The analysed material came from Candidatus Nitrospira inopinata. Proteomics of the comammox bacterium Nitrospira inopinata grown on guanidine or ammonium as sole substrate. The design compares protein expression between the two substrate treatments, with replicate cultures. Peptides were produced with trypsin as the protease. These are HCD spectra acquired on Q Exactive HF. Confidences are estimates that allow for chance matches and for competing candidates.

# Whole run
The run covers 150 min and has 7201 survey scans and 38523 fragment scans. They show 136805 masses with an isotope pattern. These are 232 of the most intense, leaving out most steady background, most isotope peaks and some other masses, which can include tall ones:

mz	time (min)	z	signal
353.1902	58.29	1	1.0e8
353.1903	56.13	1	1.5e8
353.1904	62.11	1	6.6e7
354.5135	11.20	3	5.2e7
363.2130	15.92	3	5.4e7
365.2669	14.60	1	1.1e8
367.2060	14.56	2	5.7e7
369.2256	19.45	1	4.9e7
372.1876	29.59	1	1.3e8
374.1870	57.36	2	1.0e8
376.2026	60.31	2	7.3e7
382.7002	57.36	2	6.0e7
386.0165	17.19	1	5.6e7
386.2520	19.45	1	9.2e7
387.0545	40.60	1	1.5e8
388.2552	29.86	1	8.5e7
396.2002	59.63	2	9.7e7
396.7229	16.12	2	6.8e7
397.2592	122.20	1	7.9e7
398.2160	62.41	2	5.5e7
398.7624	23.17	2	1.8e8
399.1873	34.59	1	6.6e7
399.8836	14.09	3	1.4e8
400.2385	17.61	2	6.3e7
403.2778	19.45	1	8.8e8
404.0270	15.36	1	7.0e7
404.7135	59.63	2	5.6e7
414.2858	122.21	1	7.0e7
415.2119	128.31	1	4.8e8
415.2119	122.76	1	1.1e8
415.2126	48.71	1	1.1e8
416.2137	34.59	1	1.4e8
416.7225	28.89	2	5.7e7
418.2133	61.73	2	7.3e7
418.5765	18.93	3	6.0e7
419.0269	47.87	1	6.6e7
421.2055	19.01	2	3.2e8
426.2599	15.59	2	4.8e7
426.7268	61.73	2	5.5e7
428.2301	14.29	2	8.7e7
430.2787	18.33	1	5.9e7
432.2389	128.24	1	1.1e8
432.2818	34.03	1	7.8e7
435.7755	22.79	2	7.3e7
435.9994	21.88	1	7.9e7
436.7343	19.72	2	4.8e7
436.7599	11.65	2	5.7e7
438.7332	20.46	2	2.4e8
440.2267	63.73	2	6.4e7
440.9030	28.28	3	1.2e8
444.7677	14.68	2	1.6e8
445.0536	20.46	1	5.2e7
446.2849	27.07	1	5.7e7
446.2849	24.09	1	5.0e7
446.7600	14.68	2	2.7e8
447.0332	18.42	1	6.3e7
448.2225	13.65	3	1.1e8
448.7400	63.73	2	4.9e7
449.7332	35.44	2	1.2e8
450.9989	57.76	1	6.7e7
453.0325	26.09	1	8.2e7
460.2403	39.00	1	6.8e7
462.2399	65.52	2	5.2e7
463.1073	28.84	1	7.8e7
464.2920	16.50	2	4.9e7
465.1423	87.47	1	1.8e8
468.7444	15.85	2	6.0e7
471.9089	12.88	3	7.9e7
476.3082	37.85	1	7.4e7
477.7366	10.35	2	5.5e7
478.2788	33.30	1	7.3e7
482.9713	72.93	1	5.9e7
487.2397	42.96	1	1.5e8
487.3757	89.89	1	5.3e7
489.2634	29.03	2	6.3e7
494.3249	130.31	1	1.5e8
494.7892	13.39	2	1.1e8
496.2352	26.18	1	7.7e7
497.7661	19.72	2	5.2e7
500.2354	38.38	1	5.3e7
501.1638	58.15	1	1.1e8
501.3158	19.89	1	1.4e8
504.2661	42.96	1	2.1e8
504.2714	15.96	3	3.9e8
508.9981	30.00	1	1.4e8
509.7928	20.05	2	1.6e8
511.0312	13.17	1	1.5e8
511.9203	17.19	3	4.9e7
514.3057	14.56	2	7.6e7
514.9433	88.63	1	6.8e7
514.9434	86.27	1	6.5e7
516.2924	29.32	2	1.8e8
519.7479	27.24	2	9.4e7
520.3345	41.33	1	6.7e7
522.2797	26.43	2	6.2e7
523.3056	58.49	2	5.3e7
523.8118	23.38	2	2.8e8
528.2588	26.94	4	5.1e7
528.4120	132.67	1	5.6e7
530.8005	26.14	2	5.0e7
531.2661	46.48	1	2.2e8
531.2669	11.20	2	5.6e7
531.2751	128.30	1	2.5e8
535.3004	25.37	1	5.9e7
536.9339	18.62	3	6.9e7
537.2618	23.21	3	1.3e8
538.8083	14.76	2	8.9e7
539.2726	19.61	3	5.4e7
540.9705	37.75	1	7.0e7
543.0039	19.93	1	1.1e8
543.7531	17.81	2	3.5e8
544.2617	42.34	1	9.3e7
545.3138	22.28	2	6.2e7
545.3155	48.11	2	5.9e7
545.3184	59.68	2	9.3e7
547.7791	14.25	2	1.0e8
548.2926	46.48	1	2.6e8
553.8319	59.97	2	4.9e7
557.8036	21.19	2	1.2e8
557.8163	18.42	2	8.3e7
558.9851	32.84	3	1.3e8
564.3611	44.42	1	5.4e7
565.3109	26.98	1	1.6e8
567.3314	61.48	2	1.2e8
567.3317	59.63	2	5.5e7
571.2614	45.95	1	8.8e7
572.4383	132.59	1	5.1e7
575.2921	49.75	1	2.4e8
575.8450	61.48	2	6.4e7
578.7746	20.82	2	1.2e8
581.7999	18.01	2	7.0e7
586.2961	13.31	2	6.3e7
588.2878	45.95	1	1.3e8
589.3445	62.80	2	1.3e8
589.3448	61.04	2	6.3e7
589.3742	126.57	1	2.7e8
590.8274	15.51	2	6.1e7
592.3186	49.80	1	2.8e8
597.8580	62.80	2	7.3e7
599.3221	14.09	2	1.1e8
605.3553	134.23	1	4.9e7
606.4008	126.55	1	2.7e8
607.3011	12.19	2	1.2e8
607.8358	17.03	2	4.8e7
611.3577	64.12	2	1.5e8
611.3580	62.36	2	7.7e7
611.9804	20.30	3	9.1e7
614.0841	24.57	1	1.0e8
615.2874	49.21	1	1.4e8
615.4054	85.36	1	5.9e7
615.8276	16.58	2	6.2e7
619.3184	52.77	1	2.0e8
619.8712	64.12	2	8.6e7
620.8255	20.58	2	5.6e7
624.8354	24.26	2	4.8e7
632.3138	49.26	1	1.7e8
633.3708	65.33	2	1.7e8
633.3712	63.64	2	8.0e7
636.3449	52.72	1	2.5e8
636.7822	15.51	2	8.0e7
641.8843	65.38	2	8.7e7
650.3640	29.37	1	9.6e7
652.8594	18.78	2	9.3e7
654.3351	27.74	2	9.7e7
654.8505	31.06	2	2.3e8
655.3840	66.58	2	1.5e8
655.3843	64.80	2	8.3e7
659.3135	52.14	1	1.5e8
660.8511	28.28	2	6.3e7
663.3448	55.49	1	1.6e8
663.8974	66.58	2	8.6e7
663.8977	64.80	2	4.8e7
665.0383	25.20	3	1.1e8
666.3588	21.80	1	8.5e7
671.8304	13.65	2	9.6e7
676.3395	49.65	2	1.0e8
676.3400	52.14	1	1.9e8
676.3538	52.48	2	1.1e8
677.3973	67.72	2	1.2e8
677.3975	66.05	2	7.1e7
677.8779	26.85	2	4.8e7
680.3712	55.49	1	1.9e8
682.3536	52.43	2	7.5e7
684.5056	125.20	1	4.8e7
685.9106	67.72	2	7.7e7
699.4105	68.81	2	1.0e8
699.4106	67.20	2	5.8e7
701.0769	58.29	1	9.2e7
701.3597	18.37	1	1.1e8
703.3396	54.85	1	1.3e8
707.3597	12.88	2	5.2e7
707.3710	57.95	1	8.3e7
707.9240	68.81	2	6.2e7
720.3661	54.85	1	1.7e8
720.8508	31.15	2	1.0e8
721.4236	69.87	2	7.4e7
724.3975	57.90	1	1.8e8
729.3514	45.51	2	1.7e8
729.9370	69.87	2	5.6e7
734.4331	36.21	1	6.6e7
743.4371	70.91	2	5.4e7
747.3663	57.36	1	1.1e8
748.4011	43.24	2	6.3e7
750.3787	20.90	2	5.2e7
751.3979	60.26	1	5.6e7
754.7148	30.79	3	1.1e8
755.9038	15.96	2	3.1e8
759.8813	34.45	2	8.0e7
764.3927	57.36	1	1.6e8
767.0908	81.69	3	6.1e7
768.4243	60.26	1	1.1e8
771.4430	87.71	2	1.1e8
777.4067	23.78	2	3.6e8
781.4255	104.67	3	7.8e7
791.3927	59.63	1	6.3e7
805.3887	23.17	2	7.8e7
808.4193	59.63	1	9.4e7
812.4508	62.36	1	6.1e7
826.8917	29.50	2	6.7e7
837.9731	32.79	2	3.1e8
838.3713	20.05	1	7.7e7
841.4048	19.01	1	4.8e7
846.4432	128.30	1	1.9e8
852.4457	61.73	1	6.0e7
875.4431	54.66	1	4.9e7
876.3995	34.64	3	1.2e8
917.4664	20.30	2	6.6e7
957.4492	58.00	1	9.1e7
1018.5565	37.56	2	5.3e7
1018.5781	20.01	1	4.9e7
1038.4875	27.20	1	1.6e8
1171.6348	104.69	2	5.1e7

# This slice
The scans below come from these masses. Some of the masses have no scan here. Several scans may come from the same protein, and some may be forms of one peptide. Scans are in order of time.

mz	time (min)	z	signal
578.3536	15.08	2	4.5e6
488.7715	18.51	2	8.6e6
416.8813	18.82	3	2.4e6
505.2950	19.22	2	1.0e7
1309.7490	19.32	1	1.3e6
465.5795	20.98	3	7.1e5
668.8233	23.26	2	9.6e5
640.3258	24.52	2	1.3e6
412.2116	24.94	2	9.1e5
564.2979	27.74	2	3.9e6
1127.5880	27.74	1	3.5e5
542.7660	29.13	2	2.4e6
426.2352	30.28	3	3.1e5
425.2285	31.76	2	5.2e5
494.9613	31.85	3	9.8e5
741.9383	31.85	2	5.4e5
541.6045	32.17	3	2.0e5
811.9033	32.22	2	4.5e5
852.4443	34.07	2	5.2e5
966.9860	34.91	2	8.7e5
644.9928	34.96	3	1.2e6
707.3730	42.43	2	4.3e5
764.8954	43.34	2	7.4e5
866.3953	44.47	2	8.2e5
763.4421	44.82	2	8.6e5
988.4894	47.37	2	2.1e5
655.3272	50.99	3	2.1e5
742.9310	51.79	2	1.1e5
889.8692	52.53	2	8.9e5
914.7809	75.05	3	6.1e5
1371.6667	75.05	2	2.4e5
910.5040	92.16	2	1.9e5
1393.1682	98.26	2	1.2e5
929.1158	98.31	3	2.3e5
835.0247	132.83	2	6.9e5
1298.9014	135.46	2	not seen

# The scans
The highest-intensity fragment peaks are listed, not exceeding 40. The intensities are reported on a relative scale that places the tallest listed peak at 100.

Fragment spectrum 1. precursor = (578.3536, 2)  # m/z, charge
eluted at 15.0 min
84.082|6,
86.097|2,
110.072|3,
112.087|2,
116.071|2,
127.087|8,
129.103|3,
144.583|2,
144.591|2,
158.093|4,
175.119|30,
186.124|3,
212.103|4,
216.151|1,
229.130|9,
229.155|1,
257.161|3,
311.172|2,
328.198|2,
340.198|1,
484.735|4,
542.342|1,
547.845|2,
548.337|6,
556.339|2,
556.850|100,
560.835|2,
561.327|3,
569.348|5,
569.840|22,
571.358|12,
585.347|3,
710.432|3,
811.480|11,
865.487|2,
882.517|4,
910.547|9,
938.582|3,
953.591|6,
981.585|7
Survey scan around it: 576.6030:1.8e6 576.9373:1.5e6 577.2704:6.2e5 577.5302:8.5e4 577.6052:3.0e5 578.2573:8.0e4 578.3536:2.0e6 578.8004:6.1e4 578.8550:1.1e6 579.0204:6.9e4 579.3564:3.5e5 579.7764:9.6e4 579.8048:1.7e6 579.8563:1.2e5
Assignments: 86.097 -> imm. L/I, 112.087 -> imm. R-17, 158.093 -> y1-17, 175.119 -> y1, 212.103 -> b2-17, 229.130 -> b2, 257.161 -> y2-17, 311.172 -> b3-17, 328.198 -> b3, 569.348 -> parent-18^2+, 569.840 -> parent-17^2+, 571.358 -> y5, 585.347 -> b5, 710.432 -> y6-17, 811.480 -> y7-17, 865.487 -> b8-17, 882.517 -> b8, 910.547 -> y8-17, 953.591 -> a9, 981.585 -> b9
Ranking:
* GK[Carbamyl]VTRPSLVR	0.60
* [Carbamyl]-GKVTRPSLVR	0.25
The fragments leave the site open.
Source protein: Peptide deformylase (def, A0A0S4KXV8, Candidatus Nitrospira)

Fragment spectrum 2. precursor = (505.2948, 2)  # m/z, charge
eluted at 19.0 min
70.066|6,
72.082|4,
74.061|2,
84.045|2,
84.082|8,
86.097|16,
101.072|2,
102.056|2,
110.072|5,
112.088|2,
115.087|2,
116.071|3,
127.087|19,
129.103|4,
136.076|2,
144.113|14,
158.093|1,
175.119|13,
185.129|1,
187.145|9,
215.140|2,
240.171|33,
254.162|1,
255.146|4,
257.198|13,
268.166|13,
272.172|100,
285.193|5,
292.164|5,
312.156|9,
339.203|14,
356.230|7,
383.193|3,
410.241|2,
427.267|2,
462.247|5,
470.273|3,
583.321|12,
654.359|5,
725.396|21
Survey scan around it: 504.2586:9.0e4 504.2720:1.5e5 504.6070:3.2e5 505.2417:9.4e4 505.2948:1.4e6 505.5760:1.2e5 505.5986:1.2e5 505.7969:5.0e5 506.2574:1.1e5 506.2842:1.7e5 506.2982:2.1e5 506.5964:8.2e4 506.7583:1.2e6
Assignments: 70.066 -> imm. P, 72.082 -> imm. V, 86.097 -> imm. L/I, 112.088 -> imm. R-17, 144.113 -> a1, 158.093 -> y1-17, 175.119 -> y1, 185.129 -> internal IA, 254.162 -> y2-18, 255.146 -> y2-17, 257.198 -> a2, 268.166 -> b2-17, 272.172 -> y2, 285.193 -> b2, 292.164 -> y5^2+, 312.156 -> internal PVD, 339.203 -> b3-17, 356.230 -> b3, 383.193 -> internal APVD, 410.241 -> b4-17, 427.267 -> b4, 583.321 -> y5, 654.359 -> y6, 725.396 -> y7
Ranking:
* K[Carbamyl]IAAPVDPR	0.60
* [Carbamyl]-KIAAPVDPR	0.15
The fragments leave the site open.
Source protein: Peptide deformylase (def, A0A0S4KXV8, Candidatus Nitrospira), if the peptide is right

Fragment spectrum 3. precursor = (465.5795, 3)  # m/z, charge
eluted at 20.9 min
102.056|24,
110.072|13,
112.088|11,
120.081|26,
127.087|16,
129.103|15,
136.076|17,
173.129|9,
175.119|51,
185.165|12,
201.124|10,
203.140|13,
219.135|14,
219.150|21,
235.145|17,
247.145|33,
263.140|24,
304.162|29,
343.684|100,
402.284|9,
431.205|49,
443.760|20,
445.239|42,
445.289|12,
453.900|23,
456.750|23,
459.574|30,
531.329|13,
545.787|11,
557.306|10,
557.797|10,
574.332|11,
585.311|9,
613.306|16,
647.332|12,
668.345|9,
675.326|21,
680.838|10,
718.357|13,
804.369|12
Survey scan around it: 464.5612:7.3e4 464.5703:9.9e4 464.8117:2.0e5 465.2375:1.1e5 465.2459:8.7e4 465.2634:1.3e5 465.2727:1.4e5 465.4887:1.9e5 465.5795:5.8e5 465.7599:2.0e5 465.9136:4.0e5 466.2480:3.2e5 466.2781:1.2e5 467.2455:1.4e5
Assignments: 102.056 -> imm. E, 112.088 -> imm. R-17, 120.081 -> imm. F, 136.076 -> imm. Y, 175.119 -> y1, 343.684 -> y5-17^2+, 431.205 -> b3-17, 445.289 -> y3, 459.574 -> parent-18^3+, 557.306 -> y4-17, 574.332 -> y4, 675.326 -> b5-17, 804.369 -> b6-17
Ranking:
* QYRPFEEVK[Carbamyl]R	0.40
Source protein: Putative Peptidylprolyl isomerase (NITINOP_1467, A0A0S4KTD7, Candidatus Nitrospira), if the peptide is right

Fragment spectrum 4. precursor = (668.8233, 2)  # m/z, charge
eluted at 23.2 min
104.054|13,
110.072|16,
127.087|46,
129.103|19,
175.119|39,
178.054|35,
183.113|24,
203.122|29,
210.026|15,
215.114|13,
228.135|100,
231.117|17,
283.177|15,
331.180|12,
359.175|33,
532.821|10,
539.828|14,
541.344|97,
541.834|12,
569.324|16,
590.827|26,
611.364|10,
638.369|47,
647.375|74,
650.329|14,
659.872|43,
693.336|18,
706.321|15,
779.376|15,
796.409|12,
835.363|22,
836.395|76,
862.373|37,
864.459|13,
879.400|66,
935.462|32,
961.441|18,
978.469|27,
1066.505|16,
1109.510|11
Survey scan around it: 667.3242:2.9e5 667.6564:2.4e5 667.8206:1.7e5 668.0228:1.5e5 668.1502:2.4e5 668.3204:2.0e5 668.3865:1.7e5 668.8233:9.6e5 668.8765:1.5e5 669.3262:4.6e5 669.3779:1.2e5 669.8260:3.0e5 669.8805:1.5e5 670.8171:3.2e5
Assignments: 104.054 -> imm. M, 175.119 -> y1, 228.135 -> b3, 331.180 -> a4, 359.175 -> b4, 693.336 -> y5, 862.373 -> y7-17, 879.400 -> y7, 961.441 -> y8-17, 978.469 -> y8, 1109.510 -> y9
Ranking:
* GAVMVGESEMK[Carbamyl]R	0.35
Source protein: Putative Peptidylprolyl isomerase (NITINOP_1467, A0A0S4KTD7, Candidatus Nitrospira), if the peptide is right

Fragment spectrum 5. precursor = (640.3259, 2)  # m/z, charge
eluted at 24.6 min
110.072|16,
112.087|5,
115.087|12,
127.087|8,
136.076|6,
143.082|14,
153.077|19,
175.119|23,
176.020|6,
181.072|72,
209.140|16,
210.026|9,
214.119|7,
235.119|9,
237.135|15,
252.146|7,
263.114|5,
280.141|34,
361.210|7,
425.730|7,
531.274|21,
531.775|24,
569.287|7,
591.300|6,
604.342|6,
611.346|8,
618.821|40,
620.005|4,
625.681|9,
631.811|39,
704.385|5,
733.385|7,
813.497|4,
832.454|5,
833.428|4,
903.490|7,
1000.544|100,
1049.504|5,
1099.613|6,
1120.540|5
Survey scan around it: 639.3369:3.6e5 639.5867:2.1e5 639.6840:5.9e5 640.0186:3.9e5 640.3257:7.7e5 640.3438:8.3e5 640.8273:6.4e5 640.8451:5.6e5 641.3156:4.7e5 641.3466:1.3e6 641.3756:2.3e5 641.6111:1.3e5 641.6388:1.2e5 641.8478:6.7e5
Assignments: 112.087 -> imm. R-17, 115.087 -> a1, 136.076 -> imm. Y, 143.082 -> b1, 175.119 -> y1, 214.119 -> b2, 361.210 -> y5^2+, 425.730 -> y6^2+, 569.287 -> y9^2+, 591.300 -> y4-17, 631.811 -> parent-17^2+, 704.385 -> y5-17, 833.428 -> y6-17, 1049.504 -> y8-17, 1120.540 -> y9-17
Ranking:
* [Carbamyl]-VASEEINYRR	0.90
Source protein: Similar to maltooligosyl trehalose synthase treY (treY, A0A0S4KWW6, Candidatus Nitrospira)

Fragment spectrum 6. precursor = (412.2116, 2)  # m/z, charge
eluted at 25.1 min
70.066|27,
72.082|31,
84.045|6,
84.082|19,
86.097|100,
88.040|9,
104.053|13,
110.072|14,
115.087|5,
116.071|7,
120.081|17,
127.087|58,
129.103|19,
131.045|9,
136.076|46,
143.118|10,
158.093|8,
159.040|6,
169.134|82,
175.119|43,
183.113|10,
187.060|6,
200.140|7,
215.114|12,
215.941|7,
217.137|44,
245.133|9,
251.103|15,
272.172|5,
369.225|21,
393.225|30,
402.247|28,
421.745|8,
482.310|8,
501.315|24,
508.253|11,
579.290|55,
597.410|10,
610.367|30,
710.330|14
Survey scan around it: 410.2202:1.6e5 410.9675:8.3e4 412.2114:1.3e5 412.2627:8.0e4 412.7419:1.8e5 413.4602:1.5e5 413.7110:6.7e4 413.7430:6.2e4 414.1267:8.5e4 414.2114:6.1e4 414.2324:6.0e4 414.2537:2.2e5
Assignments: 86.097 -> imm. L/I, 88.040 -> imm. D, 104.053 -> imm. M, 120.081 -> imm. F, 158.093 -> y1-17, 175.119 -> y1, 217.137 -> a2, 245.133 -> b2, 393.225 -> y3, 508.253 -> y4, 579.290 -> y5, 710.330 -> y6
Ranking:
* LMADAFR	0.90
Source protein: Phosphoheptose isomerase (gmhA, A0A0S4KT32, Candidatus Nitrospira)

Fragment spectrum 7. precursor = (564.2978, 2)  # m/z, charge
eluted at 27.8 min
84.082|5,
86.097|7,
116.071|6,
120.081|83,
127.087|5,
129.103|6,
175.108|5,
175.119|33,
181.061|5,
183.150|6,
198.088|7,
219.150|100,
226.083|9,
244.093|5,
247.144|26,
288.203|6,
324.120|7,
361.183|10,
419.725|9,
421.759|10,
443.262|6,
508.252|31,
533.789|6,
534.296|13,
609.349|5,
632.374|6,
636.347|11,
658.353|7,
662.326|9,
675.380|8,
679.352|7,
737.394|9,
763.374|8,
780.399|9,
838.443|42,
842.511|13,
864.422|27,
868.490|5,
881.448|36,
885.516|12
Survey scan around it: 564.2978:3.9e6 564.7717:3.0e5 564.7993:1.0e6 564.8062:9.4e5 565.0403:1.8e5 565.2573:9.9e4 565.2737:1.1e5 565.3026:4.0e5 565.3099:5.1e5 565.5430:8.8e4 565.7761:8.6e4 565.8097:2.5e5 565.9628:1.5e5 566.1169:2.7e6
Assignments: 120.081 -> imm. F, 175.119 -> y1, 219.150 -> a2, 247.144 -> b2, 361.183 -> y3, 419.725 -> b7^2+, 508.252 -> y4, 662.326 -> y5-17, 679.352 -> y5, 763.374 -> y6-17, 780.399 -> y6, 838.443 -> b7, 864.422 -> y7-17, 881.448 -> y7
Ranking:
* FVTTK[Carbamyl]FADR	0.90
Source protein: SnoaL-like domain-containing protein (NITINOP_2811, A0A0S4KTU9, Candidatus Nitrospira)

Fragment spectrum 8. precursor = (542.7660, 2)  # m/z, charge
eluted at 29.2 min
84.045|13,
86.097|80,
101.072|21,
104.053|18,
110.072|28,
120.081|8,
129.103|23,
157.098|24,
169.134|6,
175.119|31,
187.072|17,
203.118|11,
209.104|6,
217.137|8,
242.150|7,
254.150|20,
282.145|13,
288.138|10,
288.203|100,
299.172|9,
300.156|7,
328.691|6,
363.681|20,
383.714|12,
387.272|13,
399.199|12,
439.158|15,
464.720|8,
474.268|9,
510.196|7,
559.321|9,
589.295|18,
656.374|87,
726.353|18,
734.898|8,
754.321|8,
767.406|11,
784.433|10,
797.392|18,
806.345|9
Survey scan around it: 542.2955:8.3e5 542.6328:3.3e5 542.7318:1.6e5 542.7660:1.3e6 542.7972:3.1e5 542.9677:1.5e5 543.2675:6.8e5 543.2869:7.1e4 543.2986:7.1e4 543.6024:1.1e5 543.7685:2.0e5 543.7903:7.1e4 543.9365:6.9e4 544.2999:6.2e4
Assignments: 86.097 -> imm. L/I, 104.053 -> imm. M, 110.072 -> imm. H, 129.103 -> a1, 157.098 -> b1, 175.119 -> y1, 187.072 -> internal DA, 209.104 -> internal AH, 288.138 -> b2, 288.203 -> y2, 300.156 -> internal ADI, 363.681 -> y6^2+, 399.199 -> y7^2+, 439.158 -> internal HDAD, 464.720 -> y8^2+, 474.268 -> y4, 589.295 -> y5, 726.353 -> y6, 797.392 -> y7
Ranking:
* [Carbamyl]-LMAHDADIR	0.85
Source protein: SnoaL-like domain-containing protein (NITINOP_2811, A0A0S4KTU9, Candidatus Nitrospira)

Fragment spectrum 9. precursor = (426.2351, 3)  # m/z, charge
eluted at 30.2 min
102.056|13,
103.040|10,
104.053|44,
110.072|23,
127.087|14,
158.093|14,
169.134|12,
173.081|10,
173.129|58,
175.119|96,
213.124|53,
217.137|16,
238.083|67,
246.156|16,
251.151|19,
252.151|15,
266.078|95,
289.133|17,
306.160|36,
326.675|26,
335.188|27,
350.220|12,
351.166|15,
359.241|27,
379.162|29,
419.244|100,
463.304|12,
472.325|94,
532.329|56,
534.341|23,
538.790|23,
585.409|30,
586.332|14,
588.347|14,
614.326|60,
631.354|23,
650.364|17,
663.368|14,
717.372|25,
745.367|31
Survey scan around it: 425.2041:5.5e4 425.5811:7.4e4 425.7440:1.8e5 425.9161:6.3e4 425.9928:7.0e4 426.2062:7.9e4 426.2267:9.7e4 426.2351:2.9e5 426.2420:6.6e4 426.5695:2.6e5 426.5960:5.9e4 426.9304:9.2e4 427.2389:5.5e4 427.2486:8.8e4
Assignments: 102.056 -> imm. E, 104.053 -> imm. M, 158.093 -> y1-17, 173.129 -> a2, 175.119 -> y1, 289.133 -> y2-17, 306.160 -> y2, 419.244 -> y3, 532.329 -> y4, 538.790 -> y8^2+, 586.332 -> y9-18^2+, 614.326 -> b5, 663.368 -> y5, 717.372 -> a6, 745.367 -> b6
Ranking:
* SLREQMLLMR	0.99
Source protein: Putative Peptidylprolyl isomerase (NITINOP_1467, A0A0S4KTD7, Candidatus Nitrospira)

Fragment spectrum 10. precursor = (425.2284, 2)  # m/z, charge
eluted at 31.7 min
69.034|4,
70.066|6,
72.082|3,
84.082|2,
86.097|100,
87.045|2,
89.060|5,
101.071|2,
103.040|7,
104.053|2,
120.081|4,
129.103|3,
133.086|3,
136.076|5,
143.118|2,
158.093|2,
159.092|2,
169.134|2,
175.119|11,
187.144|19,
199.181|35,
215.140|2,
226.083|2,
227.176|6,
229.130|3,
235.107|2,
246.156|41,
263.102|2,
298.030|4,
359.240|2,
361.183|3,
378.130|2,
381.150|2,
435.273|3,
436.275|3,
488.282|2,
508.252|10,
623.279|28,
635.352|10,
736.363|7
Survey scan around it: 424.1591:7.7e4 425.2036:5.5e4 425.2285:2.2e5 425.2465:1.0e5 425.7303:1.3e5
Assignments: 86.097 -> imm. L/I, 120.081 -> imm. F, 158.093 -> y1-17, 175.119 -> y1, 199.181 -> a2, 227.176 -> b2, 229.130 -> y2-17, 235.107 -> internal DF-28, 246.156 -> y2, 263.102 -> internal DF, 361.183 -> y3, 378.130 -> internal DFD, 508.252 -> y4, 623.279 -> y5, 736.363 -> y6
Ranking:
* LLDFDAR	0.99
Source protein: Molybdopterin-synthase adenylyltransferase (moeB, A0A0S4KXU1, Candidatus Nitrospira)

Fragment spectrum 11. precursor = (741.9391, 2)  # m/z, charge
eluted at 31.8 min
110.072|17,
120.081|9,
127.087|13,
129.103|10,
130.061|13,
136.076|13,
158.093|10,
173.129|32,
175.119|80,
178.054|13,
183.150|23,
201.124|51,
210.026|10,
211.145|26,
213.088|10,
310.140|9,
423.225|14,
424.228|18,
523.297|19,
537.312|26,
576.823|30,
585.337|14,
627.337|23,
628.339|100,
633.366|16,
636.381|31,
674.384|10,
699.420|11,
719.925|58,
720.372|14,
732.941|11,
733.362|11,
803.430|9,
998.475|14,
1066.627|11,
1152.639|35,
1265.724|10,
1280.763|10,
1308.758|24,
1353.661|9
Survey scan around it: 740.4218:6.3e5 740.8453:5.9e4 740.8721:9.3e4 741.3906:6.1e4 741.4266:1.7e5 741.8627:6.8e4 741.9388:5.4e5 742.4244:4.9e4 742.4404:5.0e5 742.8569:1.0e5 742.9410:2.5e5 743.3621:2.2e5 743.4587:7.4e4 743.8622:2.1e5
Assignments: 158.093 -> y1-17, 173.129 -> a2, 175.119 -> y1, 201.124 -> b2, 576.823 -> y10-17^2+, 585.337 -> y10^2+, 633.366 -> y11-17^2+, 674.384 -> y6, 803.430 -> y7, 1066.627 -> b10, 1152.639 -> y10-17, 1265.724 -> y11-17, 1280.763 -> a12, 1308.758 -> b12
Ranking:
* TVLPLRETGVLER	0.99
Source protein: SnoaL-like domain-containing protein (NITINOP_2811, A0A0S4KTU9, Candidatus Nitrospira)

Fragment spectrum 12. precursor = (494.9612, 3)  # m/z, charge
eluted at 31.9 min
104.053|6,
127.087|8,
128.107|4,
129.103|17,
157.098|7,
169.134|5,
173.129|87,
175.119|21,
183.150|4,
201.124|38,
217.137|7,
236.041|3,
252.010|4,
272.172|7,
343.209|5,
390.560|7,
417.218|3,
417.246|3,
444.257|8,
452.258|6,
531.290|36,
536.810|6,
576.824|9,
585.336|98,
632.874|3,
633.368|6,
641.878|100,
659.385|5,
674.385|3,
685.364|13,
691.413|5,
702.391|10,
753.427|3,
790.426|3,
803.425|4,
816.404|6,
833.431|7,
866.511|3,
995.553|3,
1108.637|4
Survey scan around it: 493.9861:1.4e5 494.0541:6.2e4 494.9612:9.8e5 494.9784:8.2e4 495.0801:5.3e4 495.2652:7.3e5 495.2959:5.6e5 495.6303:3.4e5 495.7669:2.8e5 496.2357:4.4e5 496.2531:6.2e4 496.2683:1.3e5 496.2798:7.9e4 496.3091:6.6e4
The same neutral mass as scan 11, at another charge and at about the same time. Recurring here: that scan's b2, y1, y6, y7 and y10^2+.
Assignments: 129.103 -> internal GV-28, 157.098 -> internal GV, 173.129 -> a2, 175.119 -> y1, 201.124 -> b2, 390.560 -> y10^3+, 417.246 -> y3, 536.810 -> y9^2+, 576.824 -> y10-17^2+, 585.336 -> y10^2+, 632.874 -> y11-18^2+, 633.368 -> y11-17^2+, 641.878 -> y11^2+, 674.385 -> y6, 691.413 -> y12^2+, 803.425 -> y7
Ranking:
* TVLPLRETGVLER	0.99
Source protein: SnoaL-like domain-containing protein (NITINOP_2811, A0A0S4KTU9, Candidatus Nitrospira)

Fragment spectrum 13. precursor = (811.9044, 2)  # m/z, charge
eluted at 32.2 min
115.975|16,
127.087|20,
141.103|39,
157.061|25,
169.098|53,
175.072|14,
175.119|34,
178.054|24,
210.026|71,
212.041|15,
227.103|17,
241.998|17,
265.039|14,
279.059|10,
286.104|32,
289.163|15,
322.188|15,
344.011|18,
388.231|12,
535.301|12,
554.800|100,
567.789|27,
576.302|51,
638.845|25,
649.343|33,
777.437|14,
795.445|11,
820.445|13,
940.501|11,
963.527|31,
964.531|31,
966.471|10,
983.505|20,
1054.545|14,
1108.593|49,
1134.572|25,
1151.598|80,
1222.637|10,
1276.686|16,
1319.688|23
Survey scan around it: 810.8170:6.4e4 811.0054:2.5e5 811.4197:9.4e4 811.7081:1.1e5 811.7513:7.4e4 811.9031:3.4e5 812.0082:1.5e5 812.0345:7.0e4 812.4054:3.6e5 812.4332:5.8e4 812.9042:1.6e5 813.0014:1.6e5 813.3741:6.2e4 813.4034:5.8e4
Assignments: 141.103 -> internal PA-28, 157.061 -> b2-18, 169.098 -> internal PA, 175.072 -> b2, 175.119 -> y1, 227.103 -> internal EP, 286.104 -> b3-18, 289.163 -> y2, 388.231 -> y3, 535.301 -> y4, 567.789 -> y9-17^2+, 576.302 -> y9^2+, 649.343 -> y5, 820.445 -> y6, 983.505 -> y7, 1054.545 -> y8, 1134.572 -> y9-17, 1151.598 -> y9, 1222.637 -> y10, 1319.688 -> y11
Ranking:
* SSEPAPAYK[Carbamyl]NFVNR	0.90
Source protein: Glycine-zipper-containing OmpA-like membrane domain-containing protein (NITINOP_0180, A0A0S4KS44, Candidatus Nitrospira)

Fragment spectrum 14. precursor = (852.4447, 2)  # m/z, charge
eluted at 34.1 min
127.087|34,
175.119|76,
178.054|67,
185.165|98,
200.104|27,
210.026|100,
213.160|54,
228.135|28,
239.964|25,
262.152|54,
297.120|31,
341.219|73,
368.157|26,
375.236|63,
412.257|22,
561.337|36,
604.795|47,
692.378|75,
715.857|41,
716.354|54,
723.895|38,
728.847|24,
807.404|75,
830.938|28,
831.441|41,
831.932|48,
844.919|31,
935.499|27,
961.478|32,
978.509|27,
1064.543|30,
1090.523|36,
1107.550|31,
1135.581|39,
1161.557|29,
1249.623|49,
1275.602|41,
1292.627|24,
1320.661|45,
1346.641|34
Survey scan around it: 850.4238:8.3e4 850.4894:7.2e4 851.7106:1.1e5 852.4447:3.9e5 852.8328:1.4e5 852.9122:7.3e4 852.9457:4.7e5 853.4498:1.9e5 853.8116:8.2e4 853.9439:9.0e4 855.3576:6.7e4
Assignments: 175.119 -> y1, 185.165 -> a2, 200.104 -> internal QA, 213.160 -> b2, 228.135 -> internal VQ, 262.152 -> y2, 341.219 -> b3, 375.236 -> y3, 412.257 -> b4, 561.337 -> y5, 692.378 -> y6, 807.404 -> y7, 961.478 -> y8-17, 978.509 -> y8, 1090.523 -> y9-17, 1107.550 -> y9, 1161.557 -> y10-17, 1275.602 -> y11-17, 1292.627 -> y11, 1346.641 -> y12-17
Ranking:
* LVQANAEK[Carbamyl]DMSVISR	0.85
Source protein: SnoaL-like domain-containing protein (NITINOP_2811, A0A0S4KTU9, Candidatus Nitrospira)

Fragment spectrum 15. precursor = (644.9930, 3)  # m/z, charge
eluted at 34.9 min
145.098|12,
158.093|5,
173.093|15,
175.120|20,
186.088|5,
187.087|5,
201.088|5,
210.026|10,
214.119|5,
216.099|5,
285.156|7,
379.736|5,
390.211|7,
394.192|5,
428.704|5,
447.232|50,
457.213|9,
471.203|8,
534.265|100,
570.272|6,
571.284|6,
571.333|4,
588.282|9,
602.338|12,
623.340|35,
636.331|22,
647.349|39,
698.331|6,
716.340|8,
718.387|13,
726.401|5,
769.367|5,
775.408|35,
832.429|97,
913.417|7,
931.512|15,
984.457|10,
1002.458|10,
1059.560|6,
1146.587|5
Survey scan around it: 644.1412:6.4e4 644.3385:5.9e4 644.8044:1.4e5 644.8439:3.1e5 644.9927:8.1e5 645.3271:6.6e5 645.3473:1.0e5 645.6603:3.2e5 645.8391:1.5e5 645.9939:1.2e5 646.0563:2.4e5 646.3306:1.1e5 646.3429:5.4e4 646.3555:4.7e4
Assignments: 145.098 -> a2, 158.093 -> y1-17, 173.093 -> b2, 175.120 -> y1, 186.088 -> internal GAG, 214.119 -> internal GVG, 216.099 -> internal ASG, 285.156 -> internal GAGV, 390.211 -> y4, 447.232 -> y5, 471.203 -> b6-18, 534.265 -> y6, 570.272 -> b7-18, 588.282 -> b7, 647.349 -> y7, 698.331 -> b9-18, 716.340 -> b9, 718.387 -> y8, 769.367 -> b10-18, 775.408 -> y9, 832.429 -> y10, 913.417 -> b12-18, 984.457 -> b13-18, 1059.560 -> y13, 1146.587 -> y14
Ranking:
* TAMGAGVGAASGAVGGAISGSAGR	0.99
Source protein: Glycine-zipper-containing OmpA-like membrane domain-containing protein (NITINOP_0180, A0A0S4KS44, Candidatus Nitrospira)

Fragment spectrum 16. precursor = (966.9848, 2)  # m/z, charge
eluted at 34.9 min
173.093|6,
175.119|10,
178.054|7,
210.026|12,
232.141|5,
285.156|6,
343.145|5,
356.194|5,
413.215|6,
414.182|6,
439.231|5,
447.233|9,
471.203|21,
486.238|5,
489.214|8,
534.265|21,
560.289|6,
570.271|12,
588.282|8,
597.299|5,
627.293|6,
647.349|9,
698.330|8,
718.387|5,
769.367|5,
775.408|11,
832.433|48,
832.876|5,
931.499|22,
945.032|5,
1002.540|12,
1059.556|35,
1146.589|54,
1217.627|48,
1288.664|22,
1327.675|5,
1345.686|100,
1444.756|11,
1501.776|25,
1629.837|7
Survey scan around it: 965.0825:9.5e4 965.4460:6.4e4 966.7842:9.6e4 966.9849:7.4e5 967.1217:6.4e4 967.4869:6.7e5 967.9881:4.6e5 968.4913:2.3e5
Same neutral mass as scan 15, in a different charge state and at about the same time. Recurring here: that scan's y5, y6, y7, y8, y9, y10, y13 and y14.
Assignments: 173.093 -> b2, 175.119 -> y1, 232.141 -> y2, 285.156 -> internal GAGV, 343.145 -> b4-18, 414.182 -> b5-18, 447.233 -> y5, 471.203 -> b6-18, 489.214 -> b6, 534.265 -> y6, 560.289 -> a7, 570.271 -> b7-18, 588.282 -> b7, 627.293 -> b8-18, 647.349 -> y7, 698.330 -> b9-18, 718.387 -> y8, 769.367 -> b10-18, 775.408 -> y9, 832.433 -> y10, 931.499 -> y11, 1002.540 -> y12, 1059.556 -> y13, 1146.589 -> y14, 1217.627 -> y15, 1288.664 -> y16, 1327.675 -> y17-18, 1345.686 -> y17, 1444.756 -> y18, 1501.776 -> y19, 1629.837 -> y21
Ranking:
* TAMGAGVGAASGAVGGAISGSAGR	0.99
Source protein: Glycine-zipper-containing OmpA-like membrane domain-containing protein (NITINOP_0180, A0A0S4KS44, Candidatus Nitrospira)

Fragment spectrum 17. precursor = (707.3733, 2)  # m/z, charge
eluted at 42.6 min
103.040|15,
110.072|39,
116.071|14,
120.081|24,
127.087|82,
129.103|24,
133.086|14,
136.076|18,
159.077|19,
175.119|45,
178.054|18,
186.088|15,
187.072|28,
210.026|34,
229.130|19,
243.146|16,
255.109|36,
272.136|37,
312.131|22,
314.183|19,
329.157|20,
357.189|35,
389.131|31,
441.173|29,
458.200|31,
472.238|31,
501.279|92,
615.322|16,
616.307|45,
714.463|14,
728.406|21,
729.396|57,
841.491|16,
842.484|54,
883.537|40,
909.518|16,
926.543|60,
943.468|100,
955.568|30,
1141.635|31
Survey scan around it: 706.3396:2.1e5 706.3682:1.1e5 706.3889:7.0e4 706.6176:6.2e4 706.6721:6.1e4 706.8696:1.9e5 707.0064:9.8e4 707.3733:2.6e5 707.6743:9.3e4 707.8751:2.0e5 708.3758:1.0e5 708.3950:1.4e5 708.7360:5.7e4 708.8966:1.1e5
Assignments: 159.077 -> b2, 175.119 -> y1, 389.131 -> b4, 714.463 -> y6, 909.518 -> y8-17, 926.543 -> y8
Ranking:
* SADDVPDALAK[Carbamyl]IR	0.40
Source protein: Putative Peptidylprolyl isomerase (NITINOP_1467, A0A0S4KTD7, Candidatus Nitrospira), if the peptide is right

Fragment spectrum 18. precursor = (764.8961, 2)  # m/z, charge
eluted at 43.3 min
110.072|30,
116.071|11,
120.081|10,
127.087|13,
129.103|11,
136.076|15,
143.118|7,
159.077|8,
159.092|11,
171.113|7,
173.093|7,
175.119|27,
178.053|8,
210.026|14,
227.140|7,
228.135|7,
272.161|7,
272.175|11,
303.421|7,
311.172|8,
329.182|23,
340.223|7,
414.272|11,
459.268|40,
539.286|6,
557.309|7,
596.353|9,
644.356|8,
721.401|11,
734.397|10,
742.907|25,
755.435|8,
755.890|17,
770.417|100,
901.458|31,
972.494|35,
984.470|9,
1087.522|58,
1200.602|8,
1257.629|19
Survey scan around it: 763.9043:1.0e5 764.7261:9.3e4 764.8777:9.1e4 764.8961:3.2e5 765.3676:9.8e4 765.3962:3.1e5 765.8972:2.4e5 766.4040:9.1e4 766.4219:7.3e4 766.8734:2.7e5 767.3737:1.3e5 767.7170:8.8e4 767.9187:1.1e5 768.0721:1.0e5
Assignments: 143.118 -> internal GL-28, 159.077 -> b2, 171.113 -> internal GL, 175.119 -> y1, 228.135 -> internal GLG, 272.161 -> b3, 311.172 -> b4-18, 329.182 -> b4, 459.268 -> y5, 539.286 -> b6-18, 755.890 -> parent-18^2+, 770.417 -> y8, 901.458 -> y9, 972.494 -> y10, 1087.522 -> y11, 1200.602 -> y12, 1257.629 -> y13
Ranking:
* TGLGIDAMPVDAGVGR	0.99
Source protein: Kynurenine formamidase (NITINOP_0666, A0A0S4KQL9, Candidatus Nitrospira)

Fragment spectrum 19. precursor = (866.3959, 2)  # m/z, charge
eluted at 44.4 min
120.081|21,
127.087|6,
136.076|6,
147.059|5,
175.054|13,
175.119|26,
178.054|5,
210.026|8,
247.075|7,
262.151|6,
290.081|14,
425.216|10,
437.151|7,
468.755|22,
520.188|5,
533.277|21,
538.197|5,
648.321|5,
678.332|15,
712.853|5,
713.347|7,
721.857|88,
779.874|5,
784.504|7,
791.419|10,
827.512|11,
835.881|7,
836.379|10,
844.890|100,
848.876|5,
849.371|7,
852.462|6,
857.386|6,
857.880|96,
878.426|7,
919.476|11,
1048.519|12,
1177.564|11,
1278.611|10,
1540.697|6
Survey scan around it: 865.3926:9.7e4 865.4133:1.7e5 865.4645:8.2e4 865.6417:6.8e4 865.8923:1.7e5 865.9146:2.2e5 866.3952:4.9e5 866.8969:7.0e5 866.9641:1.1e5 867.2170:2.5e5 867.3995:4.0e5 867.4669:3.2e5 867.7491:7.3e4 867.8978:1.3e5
Assignments: 120.081 -> imm. F, 136.076 -> imm. Y, 147.059 -> a1, 175.054 -> b1, 175.119 -> y1, 262.151 -> y2, 290.081 -> b2, 425.216 -> y3, 437.151 -> b3, 468.755 -> y7^2+, 520.188 -> b4-18, 533.277 -> y8^2+, 538.197 -> b4, 648.321 -> y10^2+, 678.332 -> y5-17, 712.853 -> y11-18^2+, 713.347 -> y11-17^2+, 721.857 -> y11^2+, 791.419 -> y6-17, 857.386 -> parent-18^2+, 857.880 -> parent-17^2+, 919.476 -> y7-17, 1048.519 -> y8-17, 1177.564 -> y9-17, 1278.611 -> y10-17, 1540.697 -> y12-17
Ranking:
* [Carbamyl]-MDFTEEQINRYSR	0.90
Source protein: Molybdopterin-synthase adenylyltransferase (moeB, A0A0S4KXU1, Candidatus Nitrospira)

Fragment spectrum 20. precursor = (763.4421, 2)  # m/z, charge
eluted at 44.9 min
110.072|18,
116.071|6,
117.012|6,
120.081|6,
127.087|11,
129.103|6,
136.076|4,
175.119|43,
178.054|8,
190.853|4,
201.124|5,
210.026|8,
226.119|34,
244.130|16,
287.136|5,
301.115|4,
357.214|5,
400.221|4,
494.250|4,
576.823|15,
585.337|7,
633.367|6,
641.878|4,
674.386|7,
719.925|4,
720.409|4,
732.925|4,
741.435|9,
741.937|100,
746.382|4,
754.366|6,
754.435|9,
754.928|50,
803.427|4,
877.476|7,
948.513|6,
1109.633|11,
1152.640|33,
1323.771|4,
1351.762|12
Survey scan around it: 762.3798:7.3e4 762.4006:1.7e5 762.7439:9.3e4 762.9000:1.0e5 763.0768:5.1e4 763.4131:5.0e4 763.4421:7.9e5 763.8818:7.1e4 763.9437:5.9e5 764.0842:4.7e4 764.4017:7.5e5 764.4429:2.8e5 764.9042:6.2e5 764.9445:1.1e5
Compared with scan 11, the neutral mass is about 43.01 Da heavier. The peaks in common include scan 11's y1, y6, y7 and y10^2+. Shifted by that mass: scan 11's b2 to 244.130, b10 to 1109.633, b12 to 1351.762.
Assignments: 175.119 -> y1, 226.119 -> b2-18, 244.130 -> b2, 287.136 -> y2-17, 357.214 -> b3, 400.221 -> y3-17, 576.823 -> y10-17^2+, 585.337 -> y10^2+, 633.367 -> y11-17^2+, 641.878 -> y11^2+, 674.386 -> y6, 754.435 -> parent-18^2+, 754.928 -> parent-17^2+, 803.427 -> y7, 1109.633 -> b10, 1152.640 -> y10-17, 1323.771 -> a12, 1351.762 -> b12
Ranking:
* [Carbamyl]-TVLPLRETGVLER	0.85
Source protein: SnoaL-like domain-containing protein (NITINOP_2811, A0A0S4KTU9, Candidatus Nitrospira)

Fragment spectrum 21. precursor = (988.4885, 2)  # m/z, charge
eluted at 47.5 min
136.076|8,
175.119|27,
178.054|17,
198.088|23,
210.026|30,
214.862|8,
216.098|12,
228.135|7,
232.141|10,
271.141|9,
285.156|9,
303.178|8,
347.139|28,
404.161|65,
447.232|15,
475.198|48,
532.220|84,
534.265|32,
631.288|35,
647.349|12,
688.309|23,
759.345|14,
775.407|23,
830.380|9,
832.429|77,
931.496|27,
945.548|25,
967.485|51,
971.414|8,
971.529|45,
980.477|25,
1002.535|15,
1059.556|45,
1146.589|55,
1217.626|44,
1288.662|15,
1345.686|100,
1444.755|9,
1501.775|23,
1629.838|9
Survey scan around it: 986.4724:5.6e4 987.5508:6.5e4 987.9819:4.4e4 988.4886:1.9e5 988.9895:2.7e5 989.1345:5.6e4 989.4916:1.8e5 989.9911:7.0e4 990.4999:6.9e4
Compared with scan 15, this peptide measures about 43.01 Da heavier. The peaks in common include scan 15's y1, y5, y6, y7, y9, y10, y13 and y14. Shifted by that mass: scan 15's b2 to 216.098, b7 to 631.288, b9 to 759.345.
Assignments: 175.119 -> y1, 198.088 -> b2-18, 216.098 -> b2, 228.135 -> internal AGV, 232.141 -> y2, 285.156 -> internal GAGV, 303.178 -> y3, 347.139 -> b3, 404.161 -> b4, 447.232 -> y5, 475.198 -> b5, 532.220 -> b6, 534.265 -> y6, 631.288 -> b7, 647.349 -> y7, 688.309 -> b8, 759.345 -> b9, 775.407 -> y9, 830.380 -> b10, 832.429 -> y10, 931.496 -> y11, 1002.535 -> y12, 1059.556 -> y13, 1146.589 -> y14, 1217.626 -> y15, 1288.662 -> y16, 1345.686 -> y17, 1444.755 -> y18, 1501.775 -> y19, 1629.838 -> y21
Ranking:
* [Carbamyl]-TAMGAGVGAASGAVGGAISGSAGR	0.90
Source protein: Glycine-zipper-containing OmpA-like membrane domain-containing protein (NITINOP_0180, A0A0S4KS44, Candidatus Nitrospira)

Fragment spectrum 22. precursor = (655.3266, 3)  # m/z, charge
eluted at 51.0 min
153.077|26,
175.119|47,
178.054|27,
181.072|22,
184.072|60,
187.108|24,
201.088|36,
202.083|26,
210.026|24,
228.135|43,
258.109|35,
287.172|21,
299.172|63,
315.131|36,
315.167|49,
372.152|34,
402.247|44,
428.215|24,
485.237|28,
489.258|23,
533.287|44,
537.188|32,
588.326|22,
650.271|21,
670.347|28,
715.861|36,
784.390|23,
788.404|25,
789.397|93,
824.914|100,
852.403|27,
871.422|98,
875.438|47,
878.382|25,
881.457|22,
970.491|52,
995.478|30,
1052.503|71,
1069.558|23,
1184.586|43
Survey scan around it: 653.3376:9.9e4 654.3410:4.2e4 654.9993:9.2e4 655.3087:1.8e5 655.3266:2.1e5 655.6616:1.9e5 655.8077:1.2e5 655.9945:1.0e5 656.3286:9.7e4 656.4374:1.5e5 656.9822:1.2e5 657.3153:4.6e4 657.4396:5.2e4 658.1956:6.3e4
Assignments: 153.077 -> a1, 175.119 -> y1, 181.072 -> b1, 228.135 -> internal GVA, 299.172 -> internal GQL, 402.247 -> y4, 533.287 -> y5, 537.188 -> b5-17, 650.271 -> b6-17, 670.347 -> y6, 784.390 -> y7, 871.422 -> y8, 878.382 -> b8-17, 970.491 -> y9, 1069.558 -> y10, 1184.586 -> y11
Ranking:
* [Carbamyl]-HGMGQLLDVVSNHMGVAR	0.90
Source protein: Similar to maltooligosyl trehalose synthase treY (treY, A0A0S4KWW6, Candidatus Nitrospira)

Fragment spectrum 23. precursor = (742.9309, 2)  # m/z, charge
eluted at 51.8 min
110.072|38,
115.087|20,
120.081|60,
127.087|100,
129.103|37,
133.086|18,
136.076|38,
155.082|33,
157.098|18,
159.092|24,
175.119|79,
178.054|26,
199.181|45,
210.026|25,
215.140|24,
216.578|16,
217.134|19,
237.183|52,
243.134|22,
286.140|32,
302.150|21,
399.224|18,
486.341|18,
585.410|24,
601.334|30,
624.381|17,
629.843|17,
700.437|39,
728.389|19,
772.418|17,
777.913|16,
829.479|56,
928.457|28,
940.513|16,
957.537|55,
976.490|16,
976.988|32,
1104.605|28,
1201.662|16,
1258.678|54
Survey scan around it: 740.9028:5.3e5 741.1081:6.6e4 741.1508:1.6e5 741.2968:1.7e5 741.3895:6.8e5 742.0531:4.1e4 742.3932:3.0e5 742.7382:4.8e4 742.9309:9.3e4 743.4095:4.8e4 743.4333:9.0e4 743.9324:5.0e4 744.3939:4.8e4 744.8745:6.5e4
Assignments: 120.081 -> imm. F, 127.087 -> internal GP-28, 155.082 -> internal GP, 175.119 -> y1, 199.181 -> a2, 302.150 -> internal GPF, 486.341 -> y4, 585.410 -> y5, 601.334 -> y10^2+, 629.843 -> y11^2+, 700.437 -> y6, 829.479 -> y7, 940.513 -> y8-17, 957.537 -> y8, 1104.605 -> y9, 1201.662 -> y10, 1258.678 -> y11
Ranking:
* LIGPFQEDVVIVR	0.99
Source protein: Phosphatidylglycerol lysyltransferase C-terminal domain-containing protein (NITINOP_0184, A0A0S4KPP7, Candidatus Nitrospira)

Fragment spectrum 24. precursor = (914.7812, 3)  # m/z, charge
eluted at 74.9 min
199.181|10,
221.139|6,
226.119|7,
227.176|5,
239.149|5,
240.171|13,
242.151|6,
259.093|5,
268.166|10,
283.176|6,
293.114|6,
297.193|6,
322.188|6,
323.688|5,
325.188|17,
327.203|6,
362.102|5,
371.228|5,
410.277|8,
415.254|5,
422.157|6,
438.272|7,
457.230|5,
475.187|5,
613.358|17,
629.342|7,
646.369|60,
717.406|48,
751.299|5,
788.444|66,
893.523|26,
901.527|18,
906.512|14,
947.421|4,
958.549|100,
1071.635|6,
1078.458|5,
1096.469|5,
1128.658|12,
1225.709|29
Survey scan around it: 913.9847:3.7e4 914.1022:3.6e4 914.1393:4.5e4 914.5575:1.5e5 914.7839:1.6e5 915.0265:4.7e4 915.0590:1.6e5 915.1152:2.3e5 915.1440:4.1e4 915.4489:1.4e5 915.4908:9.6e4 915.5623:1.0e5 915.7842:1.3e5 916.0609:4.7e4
Assignments: 199.181 -> a2, 226.119 -> internal PQ, 227.176 -> b2, 242.151 -> internal GLA, 259.093 -> internal EE, 268.166 -> internal PGI, 293.114 -> internal YE, 322.188 -> y2, 323.688 -> y5^2+, 325.188 -> internal PQV, 362.102 -> internal DDM, 422.157 -> internal YEE, 438.272 -> internal PGIGL, 457.230 -> b4, 475.187 -> internal IDDM, 613.358 -> y12^2+, 629.342 -> y5-17, 646.369 -> y5, 717.406 -> y6, 788.444 -> y7, 901.527 -> y8, 947.421 -> b8-18, 958.549 -> y9, 1071.635 -> y10, 1078.458 -> b9-18, 1096.469 -> b9, 1128.658 -> y11, 1225.709 -> y12
Ranking:
* LIDDMFETMYEEPGIGLAAPQVFR	0.99
Source protein: Peptide deformylase (def, A0A0S4KXV8, Candidatus Nitrospira)

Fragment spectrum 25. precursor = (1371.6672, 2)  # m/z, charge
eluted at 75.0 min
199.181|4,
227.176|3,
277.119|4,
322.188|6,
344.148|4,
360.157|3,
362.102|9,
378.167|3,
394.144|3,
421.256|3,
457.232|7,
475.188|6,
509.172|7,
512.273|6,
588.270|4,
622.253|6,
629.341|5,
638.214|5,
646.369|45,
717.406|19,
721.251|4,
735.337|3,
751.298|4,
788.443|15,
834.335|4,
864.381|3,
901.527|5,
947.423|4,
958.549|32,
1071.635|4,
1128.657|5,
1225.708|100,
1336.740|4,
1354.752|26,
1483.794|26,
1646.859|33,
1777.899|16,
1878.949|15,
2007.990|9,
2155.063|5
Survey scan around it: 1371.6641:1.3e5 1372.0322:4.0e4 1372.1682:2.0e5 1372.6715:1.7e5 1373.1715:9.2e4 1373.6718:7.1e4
Same neutral mass as scan 24, at another charge and at about the same time. The peaks in common include that scan's y5, y6, y7, y8, y9, y10, y11 and y12.
Assignments: 199.181 -> a2, 227.176 -> b2, 277.119 -> internal FE, 322.188 -> y2, 344.148 -> internal IDD, 360.157 -> internal FET-18, 362.102 -> internal DDM, 378.167 -> internal FET, 394.144 -> internal DMF, 421.256 -> y3, 457.232 -> b4, 475.188 -> internal IDDM, 509.172 -> internal DDMF, 588.270 -> b5, 629.341 -> y5-17, 646.369 -> y5, 717.406 -> y6, 735.337 -> b6, 788.443 -> y7, 864.381 -> b7, 901.527 -> y8, 947.423 -> b8-18, 958.549 -> y9, 1071.635 -> y10, 1128.657 -> y11, 1225.708 -> y12, 1336.740 -> y13-18, 1354.752 -> y13, 1483.794 -> y14, 1646.859 -> y15, 1777.899 -> y16, 1878.949 -> y17, 2007.990 -> y18, 2155.063 -> y19
Ranking:
* LIDDMFETMYEEPGIGLAAPQVFR	0.99
Source protein: Peptide deformylase (def, A0A0S4KXV8, Candidatus Nitrospira)

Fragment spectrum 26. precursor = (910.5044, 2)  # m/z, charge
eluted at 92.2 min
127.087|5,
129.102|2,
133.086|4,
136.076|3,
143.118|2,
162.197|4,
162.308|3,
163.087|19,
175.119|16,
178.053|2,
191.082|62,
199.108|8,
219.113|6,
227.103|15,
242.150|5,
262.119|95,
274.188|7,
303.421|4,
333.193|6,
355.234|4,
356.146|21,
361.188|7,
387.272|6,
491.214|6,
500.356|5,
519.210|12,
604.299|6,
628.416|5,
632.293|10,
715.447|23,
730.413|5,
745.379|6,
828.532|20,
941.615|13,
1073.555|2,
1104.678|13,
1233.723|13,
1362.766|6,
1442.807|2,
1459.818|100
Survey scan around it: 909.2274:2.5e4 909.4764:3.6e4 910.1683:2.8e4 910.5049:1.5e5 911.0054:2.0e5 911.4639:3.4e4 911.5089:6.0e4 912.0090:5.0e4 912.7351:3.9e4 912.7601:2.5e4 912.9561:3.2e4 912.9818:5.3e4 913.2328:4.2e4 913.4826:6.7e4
Assignments: 136.076 -> imm. Y, 163.087 -> a1, 175.119 -> y1, 191.082 -> b1, 199.108 -> internal PE-28, 227.103 -> internal PE, 242.150 -> internal QI, 262.119 -> b2, 274.188 -> y2, 333.193 -> a3, 355.234 -> internal QIL, 356.146 -> internal PEE, 361.188 -> b3, 387.272 -> y3, 500.356 -> y4, 519.210 -> internal PEEY, 628.416 -> y5, 632.293 -> internal PEEYL, 715.447 -> y6, 730.413 -> y12^2+, 745.379 -> internal PEEYLL, 828.532 -> y7, 941.615 -> y8, 1104.678 -> y9, 1233.723 -> y10, 1362.766 -> y11, 1459.818 -> y12
Ranking:
* [Carbamyl]-FAVPEEYLLSQILVR	0.90
Source protein: Putative Peptidylprolyl isomerase (NITINOP_1467, A0A0S4KTD7, Candidatus Nitrospira)

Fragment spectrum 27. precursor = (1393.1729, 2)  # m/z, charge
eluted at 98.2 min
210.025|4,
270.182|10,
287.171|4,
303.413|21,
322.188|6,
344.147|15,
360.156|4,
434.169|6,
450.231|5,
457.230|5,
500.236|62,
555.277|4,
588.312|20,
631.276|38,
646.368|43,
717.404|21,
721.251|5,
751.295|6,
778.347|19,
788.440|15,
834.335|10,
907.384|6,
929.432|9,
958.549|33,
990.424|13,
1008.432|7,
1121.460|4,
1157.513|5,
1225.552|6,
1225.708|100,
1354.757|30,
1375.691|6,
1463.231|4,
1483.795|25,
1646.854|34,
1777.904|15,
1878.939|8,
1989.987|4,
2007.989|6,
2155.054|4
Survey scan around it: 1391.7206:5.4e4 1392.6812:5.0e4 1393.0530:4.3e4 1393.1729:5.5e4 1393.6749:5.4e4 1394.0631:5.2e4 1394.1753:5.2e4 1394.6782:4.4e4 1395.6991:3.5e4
Against scan 24, the neutral mass is about 43.01 Da heavier. Recurring here: scan 24's y2, y5, y6, y7, y9 and y12. Moved by the same mass: scan 24's b2 to 270.182, b4 to 500.236.
Assignments: 270.182 -> b2, 322.188 -> y2, 344.147 -> internal IDD, 500.236 -> b4, 631.276 -> b5, 646.368 -> y5, 717.404 -> y6, 778.347 -> b6, 788.440 -> y7, 907.384 -> b7, 958.549 -> y9, 990.424 -> b8-18, 1008.432 -> b8, 1121.460 -> b9-18, 1225.708 -> y12, 1354.757 -> y13, 1483.795 -> y14, 1646.854 -> y15, 1777.904 -> y16, 1878.939 -> y17, 1989.987 -> y18-18, 2007.989 -> y18, 2155.054 -> y19
Ranking:
* [Carbamyl]-LIDDMFETMYEEPGIGLAAPQVFR	0.90
Source protein: Peptide deformylase (def, A0A0S4KXV8, Candidatus Nitrospira)

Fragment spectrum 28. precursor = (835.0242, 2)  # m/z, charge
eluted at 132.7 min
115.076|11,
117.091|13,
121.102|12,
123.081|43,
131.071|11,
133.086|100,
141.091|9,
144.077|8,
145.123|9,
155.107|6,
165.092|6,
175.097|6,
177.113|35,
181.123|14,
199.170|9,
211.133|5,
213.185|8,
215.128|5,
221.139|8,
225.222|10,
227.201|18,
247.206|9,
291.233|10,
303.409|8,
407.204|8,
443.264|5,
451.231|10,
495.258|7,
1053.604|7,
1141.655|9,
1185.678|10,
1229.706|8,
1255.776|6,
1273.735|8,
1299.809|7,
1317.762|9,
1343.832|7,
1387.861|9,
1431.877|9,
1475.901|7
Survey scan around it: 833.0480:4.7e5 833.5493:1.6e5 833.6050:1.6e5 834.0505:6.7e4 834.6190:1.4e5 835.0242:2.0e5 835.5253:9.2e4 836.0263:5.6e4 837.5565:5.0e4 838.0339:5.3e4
Assignments: no assignments
Ranking: unknown

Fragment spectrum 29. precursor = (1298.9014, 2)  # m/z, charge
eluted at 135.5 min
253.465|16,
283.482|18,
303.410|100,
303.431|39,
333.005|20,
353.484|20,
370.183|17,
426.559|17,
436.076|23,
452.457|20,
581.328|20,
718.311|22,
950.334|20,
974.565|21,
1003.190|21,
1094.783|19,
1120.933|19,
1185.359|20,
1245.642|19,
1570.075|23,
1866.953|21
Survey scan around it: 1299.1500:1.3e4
Assignments: no assignments
Ranking: unidentified

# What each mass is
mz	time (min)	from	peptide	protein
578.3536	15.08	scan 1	GK[Carbamyl]VTRPSLVR (site uncertain)	def
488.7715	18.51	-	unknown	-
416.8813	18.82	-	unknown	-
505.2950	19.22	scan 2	K[Carbamyl]IAAPVDPR (uncertain)	def, if the peptide is right
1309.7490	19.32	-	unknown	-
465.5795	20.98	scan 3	QYRPFEEVK[Carbamyl]R (only a guess)	Putative Peptidylprolyl isomerase (A0A0S4KTD7), if the peptide is right
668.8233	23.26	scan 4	GAVMVGESEMK[Carbamyl]R (only a guess)	Putative Peptidylprolyl isomerase (A0A0S4KTD7), if the peptide is right
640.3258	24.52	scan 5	[Carbamyl]-VASEEINYRR	treY
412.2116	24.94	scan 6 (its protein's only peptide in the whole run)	LMADAFR	gmhA (rests on one peptide)
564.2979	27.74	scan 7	FVTTK[Carbamyl]FADR	SnoaL-like domain-containing protein (A0A0S4KTU9)
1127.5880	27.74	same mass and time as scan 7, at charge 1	FVTTK[Carbamyl]FADR	SnoaL-like domain-containing protein (A0A0S4KTU9)
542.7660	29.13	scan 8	[Carbamyl]-LMAHDADIR	SnoaL-like domain-containing protein (A0A0S4KTU9)
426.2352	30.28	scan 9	SLREQMLLMR	Putative Peptidylprolyl isomerase (A0A0S4KTD7)
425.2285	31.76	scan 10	LLDFDAR	moeB
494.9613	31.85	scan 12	TVLPLRETGVLER	SnoaL-like domain-containing protein (A0A0S4KTU9)
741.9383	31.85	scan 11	TVLPLRETGVLER	SnoaL-like domain-containing protein (A0A0S4KTU9)
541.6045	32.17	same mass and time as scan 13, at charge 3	SSEPAPAYK[Carbamyl]NFVNR	Glycine-zipper-containing OmpA-like membrane domain-containing protein (A0A0S4KS44)
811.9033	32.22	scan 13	SSEPAPAYK[Carbamyl]NFVNR	Glycine-zipper-containing OmpA-like membrane domain-containing protein (A0A0S4KS44)
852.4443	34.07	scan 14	LVQANAEK[Carbamyl]DMSVISR	SnoaL-like domain-containing protein (A0A0S4KTU9)
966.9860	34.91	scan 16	TAMGAGVGAASGAVGGAISGSAGR	Glycine-zipper-containing OmpA-like membrane domain-containing protein (A0A0S4KS44)
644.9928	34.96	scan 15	TAMGAGVGAASGAVGGAISGSAGR	Glycine-zipper-containing OmpA-like membrane domain-containing protein (A0A0S4KS44)
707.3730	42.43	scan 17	SADDVPDALAK[Carbamyl]IR (only a guess)	Putative Peptidylprolyl isomerase (A0A0S4KTD7), if the peptide is right
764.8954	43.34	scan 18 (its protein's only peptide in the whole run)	TGLGIDAMPVDAGVGR	Kynurenine formamidase (A0A0S4KQL9) (rests on one peptide)
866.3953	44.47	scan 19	[Carbamyl]-MDFTEEQINRYSR	moeB
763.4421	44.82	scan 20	[Carbamyl]-TVLPLRETGVLER	SnoaL-like domain-containing protein (A0A0S4KTU9)
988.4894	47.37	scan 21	[Carbamyl]-TAMGAGVGAASGAVGGAISGSAGR	Glycine-zipper-containing OmpA-like membrane domain-containing protein (A0A0S4KS44)
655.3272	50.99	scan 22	[Carbamyl]-HGMGQLLDVVSNHMGVAR	treY
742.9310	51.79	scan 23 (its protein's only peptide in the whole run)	LIGPFQEDVVIVR	Phosphatidylglycerol lysyltransferase C-terminal domain-containing protein (A0A0S4KPP7) (rests on one peptide)
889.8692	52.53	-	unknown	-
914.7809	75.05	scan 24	LIDDMFETMYEEPGIGLAAPQVFR	def
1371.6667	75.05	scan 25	LIDDMFETMYEEPGIGLAAPQVFR	def
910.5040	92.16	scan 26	[Carbamyl]-FAVPEEYLLSQILVR	Putative Peptidylprolyl isomerase (A0A0S4KTD7)
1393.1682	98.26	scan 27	[Carbamyl]-LIDDMFETMYEEPGIGLAAPQVFR	def
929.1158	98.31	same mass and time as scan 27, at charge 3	[Carbamyl]-LIDDMFETMYEEPGIGLAAPQVFR	def
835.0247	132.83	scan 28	unknown	-
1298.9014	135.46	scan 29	unknown	-

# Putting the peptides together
- Scans 1, 24, 25 and 27: 2 peptides of Peptide deformylase (def, A0A0S4KXV8, Candidatus Nitrospira). These scans cover residues 32-55 and 102-111 of its 174 residues. Scan 2 may belong here too.
- Scans 5 and 22: 2 peptides of Similar to maltooligosyl trehalose synthase treY (treY, A0A0S4KWW6, Candidatus Nitrospira). These scans cover residues 114-131 and 321-330 of its 996 residues.
- Scans 7, 8, 11, 12, 14 and 20: 4 peptides of SnoaL-like domain-containing protein (NITINOP_2811, A0A0S4KTU9, Candidatus Nitrospira). These scans cover residues 39-62, 128-140 and 221-229 of its 293 residues.
- Scans 9 and 26: 2 peptides of Putative Peptidylprolyl isomerase (NITINOP_1467, A0A0S4KTD7, Candidatus Nitrospira). These scans cover residues 150-159 and 187-201 of its 334 residues. Scans 3, 4 and 17 may belong here too.
- Scans 10 and 19: 2 peptides of Molybdopterin-synthase adenylyltransferase (moeB, A0A0S4KXU1, Candidatus Nitrospira). These scans cover residues 1-13 and 223-229 of its 270 residues.
- Scans 13, 15, 16 and 21: 2 peptides of Glycine-zipper-containing OmpA-like membrane domain-containing protein (NITINOP_0180, A0A0S4KS44, Candidatus Nitrospira). These scans cover residues 71-94 and 119-132 of its 145 residues.